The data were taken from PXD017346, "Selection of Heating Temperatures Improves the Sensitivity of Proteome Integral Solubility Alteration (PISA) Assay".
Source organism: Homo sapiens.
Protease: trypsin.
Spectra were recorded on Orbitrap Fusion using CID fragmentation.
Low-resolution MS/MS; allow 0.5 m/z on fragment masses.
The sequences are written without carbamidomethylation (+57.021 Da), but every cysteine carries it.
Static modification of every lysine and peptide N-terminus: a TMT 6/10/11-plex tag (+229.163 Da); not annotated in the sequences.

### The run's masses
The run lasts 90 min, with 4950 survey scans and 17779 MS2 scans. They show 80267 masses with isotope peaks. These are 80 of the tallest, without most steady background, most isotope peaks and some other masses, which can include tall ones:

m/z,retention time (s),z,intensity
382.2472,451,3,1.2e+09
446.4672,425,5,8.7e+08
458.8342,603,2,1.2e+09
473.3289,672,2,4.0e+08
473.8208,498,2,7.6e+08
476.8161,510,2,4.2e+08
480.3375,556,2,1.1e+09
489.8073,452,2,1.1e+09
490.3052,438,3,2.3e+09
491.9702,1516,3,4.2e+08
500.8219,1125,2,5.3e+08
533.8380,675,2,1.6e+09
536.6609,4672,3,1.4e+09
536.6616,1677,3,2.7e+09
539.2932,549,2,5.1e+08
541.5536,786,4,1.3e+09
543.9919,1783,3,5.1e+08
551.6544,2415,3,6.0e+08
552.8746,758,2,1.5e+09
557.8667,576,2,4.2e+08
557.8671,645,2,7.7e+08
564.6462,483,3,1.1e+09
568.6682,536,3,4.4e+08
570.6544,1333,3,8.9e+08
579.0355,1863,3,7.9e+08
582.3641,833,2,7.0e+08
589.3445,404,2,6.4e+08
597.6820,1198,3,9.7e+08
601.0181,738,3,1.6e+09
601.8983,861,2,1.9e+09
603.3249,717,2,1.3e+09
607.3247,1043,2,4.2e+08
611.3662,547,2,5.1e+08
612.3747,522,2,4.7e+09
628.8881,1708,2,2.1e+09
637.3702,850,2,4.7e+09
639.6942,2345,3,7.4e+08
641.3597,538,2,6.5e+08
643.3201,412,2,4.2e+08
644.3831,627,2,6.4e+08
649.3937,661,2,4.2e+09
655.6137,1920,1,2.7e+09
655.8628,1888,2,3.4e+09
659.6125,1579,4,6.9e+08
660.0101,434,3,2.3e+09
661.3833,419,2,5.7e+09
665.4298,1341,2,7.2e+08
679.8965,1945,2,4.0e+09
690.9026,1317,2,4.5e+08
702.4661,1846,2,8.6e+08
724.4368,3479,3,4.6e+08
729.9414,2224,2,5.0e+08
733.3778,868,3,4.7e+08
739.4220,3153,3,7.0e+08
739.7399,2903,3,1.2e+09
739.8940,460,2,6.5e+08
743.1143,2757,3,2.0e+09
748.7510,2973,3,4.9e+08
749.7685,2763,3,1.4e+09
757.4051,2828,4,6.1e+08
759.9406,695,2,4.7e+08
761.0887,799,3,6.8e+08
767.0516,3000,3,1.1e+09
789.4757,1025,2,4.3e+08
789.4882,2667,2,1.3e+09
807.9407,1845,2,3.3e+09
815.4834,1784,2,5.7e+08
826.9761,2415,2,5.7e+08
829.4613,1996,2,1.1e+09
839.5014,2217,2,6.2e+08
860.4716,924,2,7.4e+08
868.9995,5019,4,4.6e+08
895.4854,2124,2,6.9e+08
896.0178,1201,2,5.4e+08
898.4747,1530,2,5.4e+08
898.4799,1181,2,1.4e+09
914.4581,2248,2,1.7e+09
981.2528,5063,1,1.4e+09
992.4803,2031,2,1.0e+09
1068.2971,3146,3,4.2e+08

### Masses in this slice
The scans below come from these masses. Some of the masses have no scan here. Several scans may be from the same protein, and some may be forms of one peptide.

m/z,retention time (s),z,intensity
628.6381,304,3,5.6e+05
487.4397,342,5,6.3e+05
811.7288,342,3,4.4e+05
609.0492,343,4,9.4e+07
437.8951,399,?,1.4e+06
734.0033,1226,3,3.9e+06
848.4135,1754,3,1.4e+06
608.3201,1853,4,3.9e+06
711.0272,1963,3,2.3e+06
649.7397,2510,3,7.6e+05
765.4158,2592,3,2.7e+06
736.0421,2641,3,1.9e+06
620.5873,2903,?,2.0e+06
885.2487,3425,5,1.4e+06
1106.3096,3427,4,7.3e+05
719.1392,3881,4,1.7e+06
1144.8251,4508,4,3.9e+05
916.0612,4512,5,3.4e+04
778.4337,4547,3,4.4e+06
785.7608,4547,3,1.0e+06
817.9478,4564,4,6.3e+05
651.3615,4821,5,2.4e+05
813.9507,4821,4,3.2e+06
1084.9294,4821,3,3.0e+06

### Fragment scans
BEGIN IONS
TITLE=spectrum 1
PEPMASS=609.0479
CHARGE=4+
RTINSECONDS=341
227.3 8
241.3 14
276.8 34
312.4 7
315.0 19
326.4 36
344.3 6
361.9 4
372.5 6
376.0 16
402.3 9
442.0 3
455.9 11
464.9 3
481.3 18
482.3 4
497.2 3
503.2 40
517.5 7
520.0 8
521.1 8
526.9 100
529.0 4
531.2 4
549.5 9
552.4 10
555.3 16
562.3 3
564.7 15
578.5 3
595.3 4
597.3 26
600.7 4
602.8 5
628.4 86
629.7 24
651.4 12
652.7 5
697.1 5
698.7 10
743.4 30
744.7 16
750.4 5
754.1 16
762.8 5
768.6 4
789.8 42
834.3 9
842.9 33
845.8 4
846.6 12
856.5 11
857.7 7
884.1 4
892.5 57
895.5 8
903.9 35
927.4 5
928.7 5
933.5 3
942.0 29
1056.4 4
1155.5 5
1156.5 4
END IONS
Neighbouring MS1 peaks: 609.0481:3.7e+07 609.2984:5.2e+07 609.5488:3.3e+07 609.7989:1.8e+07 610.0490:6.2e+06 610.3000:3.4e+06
Suggested sequence: NHAVVCQGCHNAIDPEVQR
Match confidence: secure
Peaks accounted for: 241.3 -> b(2)²⁺, 276.8 -> b(3)²⁺, 315.0 -> y(5)²⁺, 326.4 -> b(4)²⁺, 344.3 -> b(1), 376.0 -> b(5)²⁺, 402.3 -> y(3), 455.9 -> b(6)²⁺, 481.3 -> b(2), 482.3 -> b(2) iso1, 503.2 -> b(11)³⁺, 520.0 -> b(7)²⁺, 526.9 -> b(12)³⁺, 531.2 -> y(4), 552.4 -> b(3), 564.7 -> b(13)³⁺, 628.4 -> y(5), 651.4 -> b(4), 698.7 -> y(12)²⁺, 743.4 -> y(6), 750.4 -> b(5), 789.8 -> b(12)²⁺, 856.5 -> y(7), 903.9 -> b(14)²⁺, 927.4 -> y(8)

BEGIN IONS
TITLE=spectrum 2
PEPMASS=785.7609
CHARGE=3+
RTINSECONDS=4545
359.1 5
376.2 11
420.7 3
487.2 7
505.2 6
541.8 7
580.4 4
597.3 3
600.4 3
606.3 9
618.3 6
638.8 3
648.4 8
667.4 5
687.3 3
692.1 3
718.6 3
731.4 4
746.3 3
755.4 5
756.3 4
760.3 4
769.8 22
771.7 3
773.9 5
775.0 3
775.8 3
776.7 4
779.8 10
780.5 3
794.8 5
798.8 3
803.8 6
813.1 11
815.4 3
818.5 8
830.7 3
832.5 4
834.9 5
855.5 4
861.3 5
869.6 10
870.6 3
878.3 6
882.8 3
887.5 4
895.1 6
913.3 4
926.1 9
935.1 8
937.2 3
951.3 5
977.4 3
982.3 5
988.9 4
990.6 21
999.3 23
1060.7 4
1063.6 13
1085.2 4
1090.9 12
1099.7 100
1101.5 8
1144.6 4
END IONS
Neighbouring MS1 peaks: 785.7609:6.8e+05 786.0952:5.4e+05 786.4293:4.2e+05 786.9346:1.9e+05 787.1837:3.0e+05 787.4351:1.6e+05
Suggested sequence: EQLSSLQEELESLLEK with a sodium ion in place of a proton (+21.982 Da); the site is not settled
Match confidence: probable
Peaks accounted for: 359.1 -> b(1), 376.2 -> y(1), 487.2 -> b(2), 505.2 -> y(2), 606.3 -> y(8)²⁺, 618.3 -> y(3), 648.4 -> b(9)²⁺, 687.3 -> b(4), 731.4 -> y(4), 769.8 -> b(11)²⁺, 779.8 -> prec-H2O³⁺, 813.1 -> b(12)²⁺, 818.5 -> y(5), 834.9 -> y(12)²⁺, 869.6 -> b(13)²⁺ or y(13)-H2O²⁺, 878.3 -> y(13)²⁺, 887.5 -> b(6), 926.1 -> b(14)²⁺ or y(14)-H2O²⁺, 935.1 -> y(14)²⁺, 990.6 -> b(15)²⁺, 999.3 -> y(15)²⁺, 1060.7 -> y(7), 1144.6 -> b(8)

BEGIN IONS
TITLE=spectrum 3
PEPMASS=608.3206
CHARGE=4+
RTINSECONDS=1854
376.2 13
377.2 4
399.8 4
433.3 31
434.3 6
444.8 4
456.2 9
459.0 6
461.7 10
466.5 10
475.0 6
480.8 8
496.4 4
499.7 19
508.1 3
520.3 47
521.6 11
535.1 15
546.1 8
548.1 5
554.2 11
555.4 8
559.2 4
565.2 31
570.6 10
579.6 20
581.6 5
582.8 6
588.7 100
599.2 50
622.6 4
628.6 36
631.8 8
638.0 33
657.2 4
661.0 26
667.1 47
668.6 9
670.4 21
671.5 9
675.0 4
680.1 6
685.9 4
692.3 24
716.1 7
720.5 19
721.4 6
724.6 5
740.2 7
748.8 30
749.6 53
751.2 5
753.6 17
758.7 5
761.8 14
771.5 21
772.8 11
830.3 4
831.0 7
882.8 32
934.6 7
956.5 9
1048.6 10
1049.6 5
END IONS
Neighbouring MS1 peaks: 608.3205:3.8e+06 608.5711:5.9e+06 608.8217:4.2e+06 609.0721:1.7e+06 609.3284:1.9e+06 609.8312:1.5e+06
Suggested sequence: no reliable match

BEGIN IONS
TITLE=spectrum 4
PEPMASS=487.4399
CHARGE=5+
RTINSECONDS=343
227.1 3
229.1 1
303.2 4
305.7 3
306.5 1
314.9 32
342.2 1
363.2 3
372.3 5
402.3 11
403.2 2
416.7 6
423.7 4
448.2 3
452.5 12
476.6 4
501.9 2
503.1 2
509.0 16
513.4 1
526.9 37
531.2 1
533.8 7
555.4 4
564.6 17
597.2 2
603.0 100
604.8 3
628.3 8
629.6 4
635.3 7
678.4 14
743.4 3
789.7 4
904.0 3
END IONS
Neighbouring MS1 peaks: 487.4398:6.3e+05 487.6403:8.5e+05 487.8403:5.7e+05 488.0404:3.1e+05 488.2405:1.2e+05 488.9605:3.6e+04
The same neutral mass as scan 1, in a different charge state and at about the same time. Recurring here: scan 1's b(12)²⁺, b(12)³⁺, b(13)³⁺, y(3), y(5)²⁺ and y(6).
Suggested sequence: NHAVVCQGCHNAIDPEVQR
Match confidence: probable
Peaks accounted for: 303.2 -> y(2), 314.9 -> y(5)²⁺, 372.3 -> y(6)²⁺, 402.3 -> y(3), 403.2 -> y(3) iso1, 509.0 -> y(13)³⁺, 526.9 -> b(12)³⁺, 564.6 -> b(13)³⁺, 603.0 -> b(14)³⁺, 628.3 -> y(5) or b(9)²⁺, 678.4 -> b(16)³⁺, 743.4 -> y(6), 789.7 -> b(12)²⁺

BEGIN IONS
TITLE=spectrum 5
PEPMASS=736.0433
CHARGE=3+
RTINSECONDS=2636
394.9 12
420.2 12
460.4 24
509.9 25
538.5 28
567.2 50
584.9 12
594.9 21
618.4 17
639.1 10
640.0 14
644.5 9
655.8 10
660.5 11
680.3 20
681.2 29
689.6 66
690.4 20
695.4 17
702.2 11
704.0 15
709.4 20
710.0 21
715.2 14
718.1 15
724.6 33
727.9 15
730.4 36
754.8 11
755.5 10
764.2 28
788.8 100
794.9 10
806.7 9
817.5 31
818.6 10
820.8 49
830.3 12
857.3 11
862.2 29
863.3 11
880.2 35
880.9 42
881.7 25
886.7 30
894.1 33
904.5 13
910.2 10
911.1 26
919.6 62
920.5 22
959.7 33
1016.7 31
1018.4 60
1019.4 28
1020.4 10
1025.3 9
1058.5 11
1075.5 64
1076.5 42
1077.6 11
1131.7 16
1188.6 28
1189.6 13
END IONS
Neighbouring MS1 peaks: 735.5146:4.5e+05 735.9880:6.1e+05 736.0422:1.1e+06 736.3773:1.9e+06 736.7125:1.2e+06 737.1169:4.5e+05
Suggested sequence: CIDAVMVLGNSHLFMNR
Match confidence: secure
Peaks accounted for: 420.2 -> y(3), 538.5 -> y(9)²⁺, 567.2 -> y(4), 594.9 -> y(10)²⁺ or b(9)²⁺, 618.4 -> b(3), 644.5 -> y(11)²⁺, 680.3 -> y(5), 689.6 -> b(4), 690.4 -> b(4) iso1, 695.4 -> b(11)²⁺, 710.0 -> y(12)²⁺, 730.4 -> prec-H2O³⁺, 764.2 -> b(12)²⁺, 794.9 -> y(14)²⁺, 817.5 -> y(6), 818.6 -> y(6) iso1, 820.8 -> b(13)²⁺, 894.1 -> b(14)²⁺, 904.5 -> y(7), 919.6 -> b(6), 920.5 -> b(6) iso1, 959.7 -> b(15)²⁺, 1016.7 -> b(16)²⁺, 1018.4 -> y(8) or b(7), 1075.5 -> y(9), 1076.5 -> y(9) iso1, 1131.7 -> b(8), 1188.6 -> y(10) or b(9)

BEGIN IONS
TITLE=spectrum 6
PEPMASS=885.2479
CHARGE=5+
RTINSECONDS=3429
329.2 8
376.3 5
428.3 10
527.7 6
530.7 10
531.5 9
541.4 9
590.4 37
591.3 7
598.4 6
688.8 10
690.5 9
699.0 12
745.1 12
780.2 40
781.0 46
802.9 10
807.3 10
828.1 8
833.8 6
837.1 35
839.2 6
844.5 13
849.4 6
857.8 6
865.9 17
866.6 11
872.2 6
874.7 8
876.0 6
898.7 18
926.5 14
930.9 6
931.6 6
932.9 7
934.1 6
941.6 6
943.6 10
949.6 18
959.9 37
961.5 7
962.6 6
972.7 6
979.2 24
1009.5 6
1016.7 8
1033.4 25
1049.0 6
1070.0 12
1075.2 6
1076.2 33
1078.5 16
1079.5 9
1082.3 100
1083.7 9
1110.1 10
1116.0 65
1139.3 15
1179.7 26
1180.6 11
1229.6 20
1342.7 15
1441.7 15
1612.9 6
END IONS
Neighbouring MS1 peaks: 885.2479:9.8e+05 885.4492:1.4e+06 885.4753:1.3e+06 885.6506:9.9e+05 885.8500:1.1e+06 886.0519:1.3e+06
Suggested sequence: VVYVSDSVTPVLNQPQSEWFGSTLYDQVHPDDVDK
Match confidence: secure
Peaks accounted for: 329.2 -> b(1), 376.3 -> y(1), 428.3 -> b(2), 527.7 -> y(7)²⁺, 590.4 -> y(3), 690.5 -> b(4), 699.0 -> y(10)²⁺, 745.1 -> b(12)²⁺ or y(17)-H2O³⁺, 780.2 -> y(11)²⁺, 837.1 -> y(12)²⁺, 865.9 -> y(20)³⁺ or b(14)²⁺, 930.9 -> y(14)²⁺, 959.9 -> y(15)²⁺, 961.5 -> b(7)-H2O, 1016.7 -> y(24)³⁺, 1078.5 -> b(8), 1079.5 -> b(8) iso1, 1082.3 -> y(26)³⁺, 1116.0 -> y(27)³⁺, 1179.7 -> b(9) or b(19)²⁺

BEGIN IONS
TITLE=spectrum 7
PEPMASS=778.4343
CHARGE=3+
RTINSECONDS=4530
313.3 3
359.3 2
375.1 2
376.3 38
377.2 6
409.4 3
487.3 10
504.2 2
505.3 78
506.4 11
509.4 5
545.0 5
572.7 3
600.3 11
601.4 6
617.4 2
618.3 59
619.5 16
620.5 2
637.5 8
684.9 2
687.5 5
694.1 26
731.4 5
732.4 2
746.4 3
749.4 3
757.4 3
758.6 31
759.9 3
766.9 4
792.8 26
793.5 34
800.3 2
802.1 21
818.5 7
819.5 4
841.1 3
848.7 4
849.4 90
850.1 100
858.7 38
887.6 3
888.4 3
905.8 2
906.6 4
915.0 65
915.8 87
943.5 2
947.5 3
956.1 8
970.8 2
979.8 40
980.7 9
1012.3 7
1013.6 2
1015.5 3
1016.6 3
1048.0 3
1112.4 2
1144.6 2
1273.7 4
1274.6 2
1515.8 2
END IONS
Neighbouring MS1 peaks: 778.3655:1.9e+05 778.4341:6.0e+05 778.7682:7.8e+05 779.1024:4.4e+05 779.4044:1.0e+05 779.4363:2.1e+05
Against scan 2, the neutral mass is about 21.98 Da lighter. The peaks in common include that scan's b(4), b(6), b(8), y(1), y(2), y(3), y(4) and y(5). Shifted by that mass, divided by the ion's charge: that scan's b(9)²⁺ to 637.5, b(11)²⁺ to 758.6, b(12)²⁺ to 802.1, b(15)²⁺ to 979.8.
Suggested sequence: EQLSSLQEELESLLEK
Match confidence: secure
Peaks accounted for: 376.3 -> y(1), 377.2 -> y(1) iso1, 487.3 -> b(2) or y(2)-H2O, 505.3 -> y(2), 506.4 -> y(2) iso1, 572.7 -> b(8)²⁺, 600.3 -> b(3), 618.3 -> y(3), 619.5 -> y(3) iso1, 637.5 -> b(9)²⁺, 687.5 -> b(4), 694.1 -> b(10)²⁺, 731.4 -> y(4), 732.4 -> y(4) iso1, 746.4 -> a(5), 749.4 -> b(11)-H2O²⁺, 757.4 -> b(5)-NH3, 758.6 -> b(11)²⁺, 792.8 -> b(12)-H2O²⁺, 802.1 -> b(12)²⁺, 818.5 -> y(5), 819.5 -> y(5) iso1, 849.4 -> b(13)-H2O²⁺, 858.7 -> b(13)²⁺, 887.6 -> b(6), 915.0 -> b(14)²⁺, 947.5 -> y(6), 979.8 -> b(15)²⁺, 1015.5 -> b(7), 1144.6 -> b(8), 1273.7 -> b(9), 1274.6 -> b(9) iso1, 1515.8 -> b(11)

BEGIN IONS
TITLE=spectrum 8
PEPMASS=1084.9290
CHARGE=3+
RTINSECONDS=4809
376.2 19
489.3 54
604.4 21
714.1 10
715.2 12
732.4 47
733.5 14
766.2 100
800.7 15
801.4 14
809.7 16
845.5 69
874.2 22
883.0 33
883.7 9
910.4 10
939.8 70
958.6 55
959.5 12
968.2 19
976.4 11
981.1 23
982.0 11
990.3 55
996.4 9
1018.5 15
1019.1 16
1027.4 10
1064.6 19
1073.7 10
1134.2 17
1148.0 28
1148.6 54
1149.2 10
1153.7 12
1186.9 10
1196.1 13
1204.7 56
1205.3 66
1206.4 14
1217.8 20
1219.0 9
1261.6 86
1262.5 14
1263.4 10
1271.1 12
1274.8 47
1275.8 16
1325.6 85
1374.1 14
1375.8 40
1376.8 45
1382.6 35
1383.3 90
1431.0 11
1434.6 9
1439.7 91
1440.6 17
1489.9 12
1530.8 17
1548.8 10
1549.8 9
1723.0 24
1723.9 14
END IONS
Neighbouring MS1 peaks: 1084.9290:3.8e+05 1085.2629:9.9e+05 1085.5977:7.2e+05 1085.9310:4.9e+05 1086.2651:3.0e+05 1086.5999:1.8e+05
Suggested sequence: RGPTGVIATTMTDSFLTGQMLLQDLK
Match confidence: secure
Peaks accounted for: 376.2 -> y(1), 489.3 -> y(2), 604.4 -> y(3), 732.4 -> y(4), 733.5 -> y(4) iso1, 766.2 -> b(13)²⁺, 809.7 -> b(14)²⁺, 845.5 -> y(5), 883.0 -> b(15)²⁺, 939.8 -> b(16)²⁺, 958.6 -> y(6), 959.5 -> y(6) iso1, 981.1 -> b(17)-H2O²⁺, 990.3 -> b(17)²⁺, 1018.5 -> b(18)²⁺, 1064.6 -> b(9)-H2O, 1073.7 -> b(19)-H2O²⁺, 1148.0 -> b(20)²⁺, 1204.7 -> b(21)²⁺, 1217.8 -> y(8), 1219.0 -> y(8) iso1, 1261.6 -> b(22)²⁺, 1274.8 -> y(9), 1275.8 -> y(9) iso1, 1325.6 -> b(23)²⁺, 1375.8 -> y(10), 1382.6 -> b(24)²⁺, 1434.6 -> y(25)²⁺, 1439.7 -> b(25)²⁺, 1530.8 -> b(13), 1723.0 -> y(13), 1723.9 -> y(13) iso1

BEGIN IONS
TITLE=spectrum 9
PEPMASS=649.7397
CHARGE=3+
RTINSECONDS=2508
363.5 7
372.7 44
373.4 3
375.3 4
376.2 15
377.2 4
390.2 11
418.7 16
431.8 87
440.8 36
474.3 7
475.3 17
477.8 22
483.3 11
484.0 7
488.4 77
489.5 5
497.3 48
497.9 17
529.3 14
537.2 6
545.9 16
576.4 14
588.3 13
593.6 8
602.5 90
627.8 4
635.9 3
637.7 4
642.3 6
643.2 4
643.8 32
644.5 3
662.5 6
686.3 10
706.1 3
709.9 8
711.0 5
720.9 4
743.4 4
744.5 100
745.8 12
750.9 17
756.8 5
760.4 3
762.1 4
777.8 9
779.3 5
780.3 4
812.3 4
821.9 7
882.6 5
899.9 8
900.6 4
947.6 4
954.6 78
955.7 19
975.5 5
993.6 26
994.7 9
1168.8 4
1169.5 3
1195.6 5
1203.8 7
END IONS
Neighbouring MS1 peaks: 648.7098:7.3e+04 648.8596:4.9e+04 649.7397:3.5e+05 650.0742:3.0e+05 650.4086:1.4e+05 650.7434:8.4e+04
Suggested sequence: LGEIHTLPLPASLK
Match confidence: secure
Peaks accounted for: 372.7 -> y(5)²⁺, 376.2 -> y(1), 377.2 -> y(1) iso1, 390.2 -> b(5)²⁺, 440.8 -> b(6)²⁺, 477.8 -> y(7)²⁺, 488.4 -> b(7)-H2O²⁺, 497.3 -> b(7)²⁺, 529.3 -> b(3), 545.9 -> b(8)²⁺, 576.4 -> y(3), 593.6 -> b(9)-H2O²⁺, 602.5 -> b(9)²⁺, 642.3 -> b(4), 643.8 -> prec-H2O³⁺, 686.3 -> b(11)²⁺, 709.9 -> y(11)²⁺, 720.9 -> b(12)-H2O²⁺, 744.5 -> y(5), 954.6 -> y(7), 955.7 -> y(7) iso1, 993.6 -> b(7), 994.7 -> b(7) iso1, 1168.8 -> y(9), 1203.8 -> b(9)

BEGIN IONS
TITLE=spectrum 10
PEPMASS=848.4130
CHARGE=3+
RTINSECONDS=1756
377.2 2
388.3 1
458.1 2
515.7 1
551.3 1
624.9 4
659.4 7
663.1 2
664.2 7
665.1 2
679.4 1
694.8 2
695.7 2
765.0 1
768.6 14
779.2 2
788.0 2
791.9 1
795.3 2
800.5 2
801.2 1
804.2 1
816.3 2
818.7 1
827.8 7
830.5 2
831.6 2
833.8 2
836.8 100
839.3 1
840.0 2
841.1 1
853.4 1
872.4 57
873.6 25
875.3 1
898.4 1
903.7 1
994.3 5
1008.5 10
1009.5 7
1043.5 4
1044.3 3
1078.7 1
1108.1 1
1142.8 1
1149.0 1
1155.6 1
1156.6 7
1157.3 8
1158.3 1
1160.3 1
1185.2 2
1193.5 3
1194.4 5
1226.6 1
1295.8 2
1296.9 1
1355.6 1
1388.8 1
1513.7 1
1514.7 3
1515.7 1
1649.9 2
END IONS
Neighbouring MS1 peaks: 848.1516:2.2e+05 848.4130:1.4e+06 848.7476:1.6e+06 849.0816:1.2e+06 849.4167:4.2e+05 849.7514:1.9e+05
Suggested sequence: SAYQTIDSAEAPADPFAVPEGR with a sodium ion in place of a proton (+21.982 Da) (unlocalised)
Match confidence: uncertain
Peaks accounted for: 458.1 -> y(4), 659.4 -> b(10)²⁺, 836.8 -> b(14)²⁺, 872.4 -> y(8), 873.6 -> y(8) iso1, 994.3 -> b(17)²⁺, 1043.5 -> b(18)²⁺, 1156.6 -> b(20)²⁺

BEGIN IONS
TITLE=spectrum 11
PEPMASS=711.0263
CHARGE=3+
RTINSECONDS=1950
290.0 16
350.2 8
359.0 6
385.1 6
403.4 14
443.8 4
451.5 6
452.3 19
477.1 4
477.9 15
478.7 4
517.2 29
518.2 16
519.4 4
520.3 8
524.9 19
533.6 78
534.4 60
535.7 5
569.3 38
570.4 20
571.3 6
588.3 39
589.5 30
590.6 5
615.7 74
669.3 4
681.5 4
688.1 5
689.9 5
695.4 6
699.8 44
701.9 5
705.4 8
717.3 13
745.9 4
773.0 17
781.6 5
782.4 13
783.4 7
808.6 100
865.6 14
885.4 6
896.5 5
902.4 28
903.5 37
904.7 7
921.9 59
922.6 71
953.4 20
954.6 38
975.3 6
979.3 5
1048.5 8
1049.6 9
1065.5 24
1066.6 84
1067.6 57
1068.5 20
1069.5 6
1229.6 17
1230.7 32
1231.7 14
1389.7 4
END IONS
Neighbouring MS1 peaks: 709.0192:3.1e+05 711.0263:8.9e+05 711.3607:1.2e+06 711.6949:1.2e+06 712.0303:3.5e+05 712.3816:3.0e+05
Suggested sequence: EPIPDDGIYWQANLDR
Match confidence: secure
Peaks accounted for: 290.0 -> y(2), 385.1 -> y(3)-H2O, 517.2 -> y(4), 524.9 -> b(8)-H2O²⁺ or y(8)-NH3²⁺, 533.6 -> b(8)²⁺ or y(8)²⁺, 569.3 -> b(3), 588.3 -> y(5), 615.7 -> b(9)²⁺, 885.4 -> y(7)-NH3, 896.5 -> b(6), 902.4 -> y(7), 921.9 -> b(14)²⁺, 953.4 -> b(7), 1048.5 -> b(8)-H2O or y(8)-NH3, 1065.5 -> y(8), 1066.6 -> b(8), 1067.6 -> b(8) iso1, 1229.6 -> b(9)

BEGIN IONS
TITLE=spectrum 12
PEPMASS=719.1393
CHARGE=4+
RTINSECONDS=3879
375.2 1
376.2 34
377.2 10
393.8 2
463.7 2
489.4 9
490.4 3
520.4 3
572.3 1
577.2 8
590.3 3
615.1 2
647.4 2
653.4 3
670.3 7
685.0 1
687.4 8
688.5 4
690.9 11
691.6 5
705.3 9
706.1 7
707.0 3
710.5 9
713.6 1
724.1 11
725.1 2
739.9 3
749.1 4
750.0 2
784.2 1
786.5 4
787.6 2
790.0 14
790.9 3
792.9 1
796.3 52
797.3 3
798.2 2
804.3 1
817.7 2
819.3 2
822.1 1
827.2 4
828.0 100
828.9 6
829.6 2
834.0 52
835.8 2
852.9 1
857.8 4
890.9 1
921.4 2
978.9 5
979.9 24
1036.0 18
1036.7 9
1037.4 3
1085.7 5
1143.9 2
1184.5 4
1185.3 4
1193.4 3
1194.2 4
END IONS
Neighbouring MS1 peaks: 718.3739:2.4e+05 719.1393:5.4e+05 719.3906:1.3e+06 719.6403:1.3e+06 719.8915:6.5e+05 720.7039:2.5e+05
Suggested sequence: EYGPIHILWSASEEDLVDTLK
Match confidence: secure
Peaks accounted for: 376.2 -> y(1), 377.2 -> y(1) iso1, 489.4 -> y(2), 490.4 -> y(2) iso1, 520.4 -> b(7)²⁺, 590.3 -> y(3), 687.4 -> y(4)-H2O, 688.5 -> y(4)-H2O iso1, 705.3 -> y(4), 749.1 -> b(11)²⁺, 786.5 -> y(5)-H2O, 787.6 -> y(5)-H2O iso1, 978.9 -> b(15)²⁺, 1036.0 -> b(16)²⁺

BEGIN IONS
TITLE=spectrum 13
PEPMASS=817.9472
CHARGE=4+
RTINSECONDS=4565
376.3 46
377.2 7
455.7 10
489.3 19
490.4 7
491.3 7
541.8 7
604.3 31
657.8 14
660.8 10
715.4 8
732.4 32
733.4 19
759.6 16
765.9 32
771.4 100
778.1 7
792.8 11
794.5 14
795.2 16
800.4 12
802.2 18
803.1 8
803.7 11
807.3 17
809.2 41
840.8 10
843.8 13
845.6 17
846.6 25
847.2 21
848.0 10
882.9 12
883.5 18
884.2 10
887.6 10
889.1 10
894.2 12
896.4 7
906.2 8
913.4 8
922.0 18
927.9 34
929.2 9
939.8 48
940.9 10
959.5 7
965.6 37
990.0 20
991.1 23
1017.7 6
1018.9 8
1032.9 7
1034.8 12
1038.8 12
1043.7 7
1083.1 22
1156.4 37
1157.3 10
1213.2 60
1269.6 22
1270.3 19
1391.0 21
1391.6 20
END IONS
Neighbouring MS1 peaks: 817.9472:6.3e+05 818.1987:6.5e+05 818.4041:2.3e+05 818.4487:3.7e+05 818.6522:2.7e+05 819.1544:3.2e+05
Against scan 8, the neutral mass is about 15.99 Da heavier. Shared peaks include scan 8's b(15)²⁺, b(16)²⁺, b(17)²⁺, y(1), y(2), y(3), y(4) and y(5). Moved by the same mass, divided by the ion's charge: scan 8's b(20)²⁺ to 1156.4, b(22)²⁺ to 1269.6, b(24)²⁺ to 1391.0, y(10) to 1391.6.
Suggested sequence: RGPTGVIATTMTDSFLTGQM[+15.9949]LLQDLK
Match confidence: secure
Peaks accounted for: 376.3 -> y(1), 377.2 -> y(1) iso1, 455.7 -> b(7)²⁺, 489.3 -> y(2), 490.4 -> y(2) iso1, 491.3 -> b(8)²⁺, 541.8 -> b(9)²⁺, 604.3 -> y(3), 657.8 -> b(11)²⁺, 715.4 -> y(4)-NH3, 732.4 -> y(4), 733.4 -> y(4) iso1, 765.9 -> b(13)²⁺, 800.4 -> b(14)-H2O²⁺, 809.2 -> b(14)²⁺, 845.6 -> y(5), 882.9 -> b(15)²⁺, 927.9 -> y(14)²⁺, 939.8 -> b(16)²⁺, 990.0 -> b(17)²⁺, 1043.7 -> y(16)²⁺, 1156.4 -> b(20)²⁺, 1269.6 -> b(22)²⁺, 1391.0 -> b(24)²⁺, 1391.6 -> y(10)

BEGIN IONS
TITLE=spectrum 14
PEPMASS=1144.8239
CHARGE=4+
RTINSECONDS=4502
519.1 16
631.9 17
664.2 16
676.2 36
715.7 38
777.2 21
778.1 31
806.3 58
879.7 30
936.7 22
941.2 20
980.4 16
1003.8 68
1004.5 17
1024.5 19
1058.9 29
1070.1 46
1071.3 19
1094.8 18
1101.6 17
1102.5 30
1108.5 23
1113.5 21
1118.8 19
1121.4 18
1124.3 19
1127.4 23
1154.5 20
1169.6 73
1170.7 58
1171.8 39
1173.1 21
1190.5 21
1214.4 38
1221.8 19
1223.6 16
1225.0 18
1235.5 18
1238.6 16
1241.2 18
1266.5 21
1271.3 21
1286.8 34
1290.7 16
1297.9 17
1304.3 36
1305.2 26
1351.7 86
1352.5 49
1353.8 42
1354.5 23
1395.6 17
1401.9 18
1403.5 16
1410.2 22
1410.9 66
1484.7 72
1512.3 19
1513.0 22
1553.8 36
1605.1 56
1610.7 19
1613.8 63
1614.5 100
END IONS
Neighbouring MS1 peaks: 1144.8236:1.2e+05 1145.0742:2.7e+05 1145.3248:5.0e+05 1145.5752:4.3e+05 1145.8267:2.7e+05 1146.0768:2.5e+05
Suggested sequence: LQEDPPAGVSGAPSENNIMVWNAVIFGPEGTPFEDGTFK
Match confidence: probable
Peaks accounted for: 879.7 -> y(14)²⁺, 980.4 -> b(7), 1118.8 -> b(20)²⁺, 1169.6 -> y(8), 1170.7 -> y(8) iso1, 1223.6 -> b(10), 1304.3 -> b(23)²⁺, 1351.7 -> b(12), 1352.5 -> b(12) iso1, 1353.8 -> b(24)²⁺, 1410.2 -> b(25)²⁺, 1512.3 -> b(27)²⁺ or y(25)-H2O²⁺, 1553.8 -> y(12), 1610.7 -> y(13)

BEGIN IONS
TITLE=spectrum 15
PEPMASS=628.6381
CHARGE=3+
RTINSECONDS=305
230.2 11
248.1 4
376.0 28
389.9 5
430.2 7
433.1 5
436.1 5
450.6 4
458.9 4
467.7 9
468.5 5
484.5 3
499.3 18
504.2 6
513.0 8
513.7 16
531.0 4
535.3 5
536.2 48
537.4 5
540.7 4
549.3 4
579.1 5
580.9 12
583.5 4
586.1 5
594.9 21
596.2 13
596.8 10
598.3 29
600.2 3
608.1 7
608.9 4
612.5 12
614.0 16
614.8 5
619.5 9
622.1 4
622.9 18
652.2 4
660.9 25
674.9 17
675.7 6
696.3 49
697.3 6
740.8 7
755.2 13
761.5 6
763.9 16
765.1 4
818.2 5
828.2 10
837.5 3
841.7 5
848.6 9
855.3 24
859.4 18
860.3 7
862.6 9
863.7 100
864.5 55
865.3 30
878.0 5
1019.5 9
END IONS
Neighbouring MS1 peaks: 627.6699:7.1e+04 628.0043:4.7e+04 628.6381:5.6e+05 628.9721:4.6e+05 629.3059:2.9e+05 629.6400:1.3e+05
Suggested sequence: RTQYSCYCCK
Match confidence: secure
Peaks accounted for: 376.0 -> y(1), 433.1 -> b(5)²⁺, 513.7 -> b(6)²⁺, 536.2 -> y(2), 537.4 -> y(2) iso1, 594.9 -> b(7)²⁺, 598.3 -> b(3)-NH3, 622.9 -> prec-H2O³⁺, 674.9 -> b(8)²⁺, 696.3 -> y(3), 697.3 -> y(3) iso1, 755.2 -> b(9)²⁺, 859.4 -> y(4), 860.3 -> y(4) iso1, 1019.5 -> y(5)

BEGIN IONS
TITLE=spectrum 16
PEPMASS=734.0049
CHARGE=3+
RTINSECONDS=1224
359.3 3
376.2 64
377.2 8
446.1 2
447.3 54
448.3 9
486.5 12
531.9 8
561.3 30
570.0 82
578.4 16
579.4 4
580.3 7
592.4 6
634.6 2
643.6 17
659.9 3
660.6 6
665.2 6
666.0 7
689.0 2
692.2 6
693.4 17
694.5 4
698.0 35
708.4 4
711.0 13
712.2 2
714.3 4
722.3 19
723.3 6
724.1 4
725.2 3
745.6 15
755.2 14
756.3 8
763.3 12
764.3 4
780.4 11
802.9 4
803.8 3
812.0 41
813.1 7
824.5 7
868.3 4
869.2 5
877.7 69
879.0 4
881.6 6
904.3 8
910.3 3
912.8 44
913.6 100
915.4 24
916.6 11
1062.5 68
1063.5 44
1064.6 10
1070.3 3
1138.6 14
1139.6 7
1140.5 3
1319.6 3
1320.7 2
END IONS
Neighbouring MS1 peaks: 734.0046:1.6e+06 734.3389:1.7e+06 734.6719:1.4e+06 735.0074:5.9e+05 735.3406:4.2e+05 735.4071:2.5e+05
Suggested sequence: CTTYCFPCTSDMAK
Match confidence: secure
Peaks accounted for: 359.3 -> y(1)-NH3, 376.2 -> y(1), 377.2 -> y(1) iso1, 447.3 -> y(2), 448.3 -> y(2) iso1, 570.0 -> y(8)²⁺, 578.4 -> y(3), 579.4 -> y(3) iso1, 580.3 -> b(7)²⁺, 592.4 -> b(3), 643.6 -> y(9)²⁺, 693.4 -> y(4), 694.5 -> y(4) iso1, 711.0 -> b(9)²⁺, 745.6 -> b(10)-H2O²⁺, 755.2 -> b(4), 756.3 -> b(4) iso1, 780.4 -> y(5), 802.9 -> b(11)-H2O²⁺, 812.0 -> b(11)²⁺, 877.7 -> b(12)²⁺, 881.6 -> y(6), 912.8 -> b(13)²⁺, 915.4 -> b(5), 916.6 -> b(5) iso1, 1062.5 -> b(6), 1063.5 -> b(6) iso1, 1138.6 -> y(8), 1139.6 -> y(8) iso1, 1319.6 -> b(8), 1320.7 -> b(8) iso1

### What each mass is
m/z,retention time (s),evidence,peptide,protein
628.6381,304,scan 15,RTQYSCYCCK,TES
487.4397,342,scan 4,NHAVVCQGCHNAIDPEVQR,TES
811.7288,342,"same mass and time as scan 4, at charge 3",NHAVVCQGCHNAIDPEVQR,TES
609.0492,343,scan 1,NHAVVCQGCHNAIDPEVQR,TES
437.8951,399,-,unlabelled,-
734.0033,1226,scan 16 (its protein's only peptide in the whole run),CTTYCFPCTSDMAK,SEC24D (rests on one peptide)
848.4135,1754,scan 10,SAYQTIDSAEAPADPFAVPEGR with a sodium ion in place of a proton (+21.982 Da) (unlocalised) (only a guess),"AGTRAP, if the peptide is right"
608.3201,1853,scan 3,unlabelled,-
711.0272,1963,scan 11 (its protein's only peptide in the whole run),EPIPDDGIYWQANLDR,POLR3C (rests on one peptide)
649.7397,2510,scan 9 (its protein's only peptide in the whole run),LGEIHTLPLPASLK,SPSB1 (rests on one peptide)
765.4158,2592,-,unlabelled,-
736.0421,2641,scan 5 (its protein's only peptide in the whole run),CIDAVMVLGNSHLFMNR,GTF2H3 (rests on one peptide)
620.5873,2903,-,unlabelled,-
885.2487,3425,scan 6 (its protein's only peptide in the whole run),VVYVSDSVTPVLNQPQSEWFGSTLYDQVHPDDVDK,ARNT (rests on one peptide)
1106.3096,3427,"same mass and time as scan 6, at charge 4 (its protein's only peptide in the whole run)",VVYVSDSVTPVLNQPQSEWFGSTLYDQVHPDDVDK,ARNT (rests on one peptide)
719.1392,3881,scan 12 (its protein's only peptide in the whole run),EYGPIHILWSASEEDLVDTLK,SNX7 (rests on one peptide)
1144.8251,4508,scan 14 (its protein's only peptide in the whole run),LQEDPPAGVSGAPSENNIMVWNAVIFGPEGTPFEDGTFK,UBE2A (rests on one peptide)
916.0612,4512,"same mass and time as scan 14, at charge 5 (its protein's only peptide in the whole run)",LQEDPPAGVSGAPSENNIMVWNAVIFGPEGTPFEDGTFK,UBE2A (rests on one peptide)
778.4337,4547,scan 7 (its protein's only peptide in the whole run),EQLSSLQEELESLLEK,TAF7 (rests on one peptide)
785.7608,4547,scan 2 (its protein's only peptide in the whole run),"EQLSSLQEELESLLEK and a sodium ion in place of a proton (+21.982 Da), position not fixed by the fragments",TAF7 (rests on one peptide)
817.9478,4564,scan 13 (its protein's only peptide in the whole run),RGPTGVIATTMTDSFLTGQM[+15.9949]LLQDLK,FDXR (rests on one peptide)
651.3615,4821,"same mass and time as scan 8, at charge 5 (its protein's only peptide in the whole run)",RGPTGVIATTMTDSFLTGQMLLQDLK,FDXR (rests on one peptide)
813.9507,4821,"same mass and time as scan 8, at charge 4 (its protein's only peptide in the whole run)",RGPTGVIATTMTDSFLTGQMLLQDLK,FDXR (rests on one peptide)
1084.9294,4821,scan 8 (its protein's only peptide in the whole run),RGPTGVIATTMTDSFLTGQMLLQDLK,FDXR (rests on one peptide)

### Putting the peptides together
- Scans 1, 4 and 15: 2 peptides of Testin (TES, Q9UGI8). These scans cover residues 231-240 and 356-374 of its 421 residues.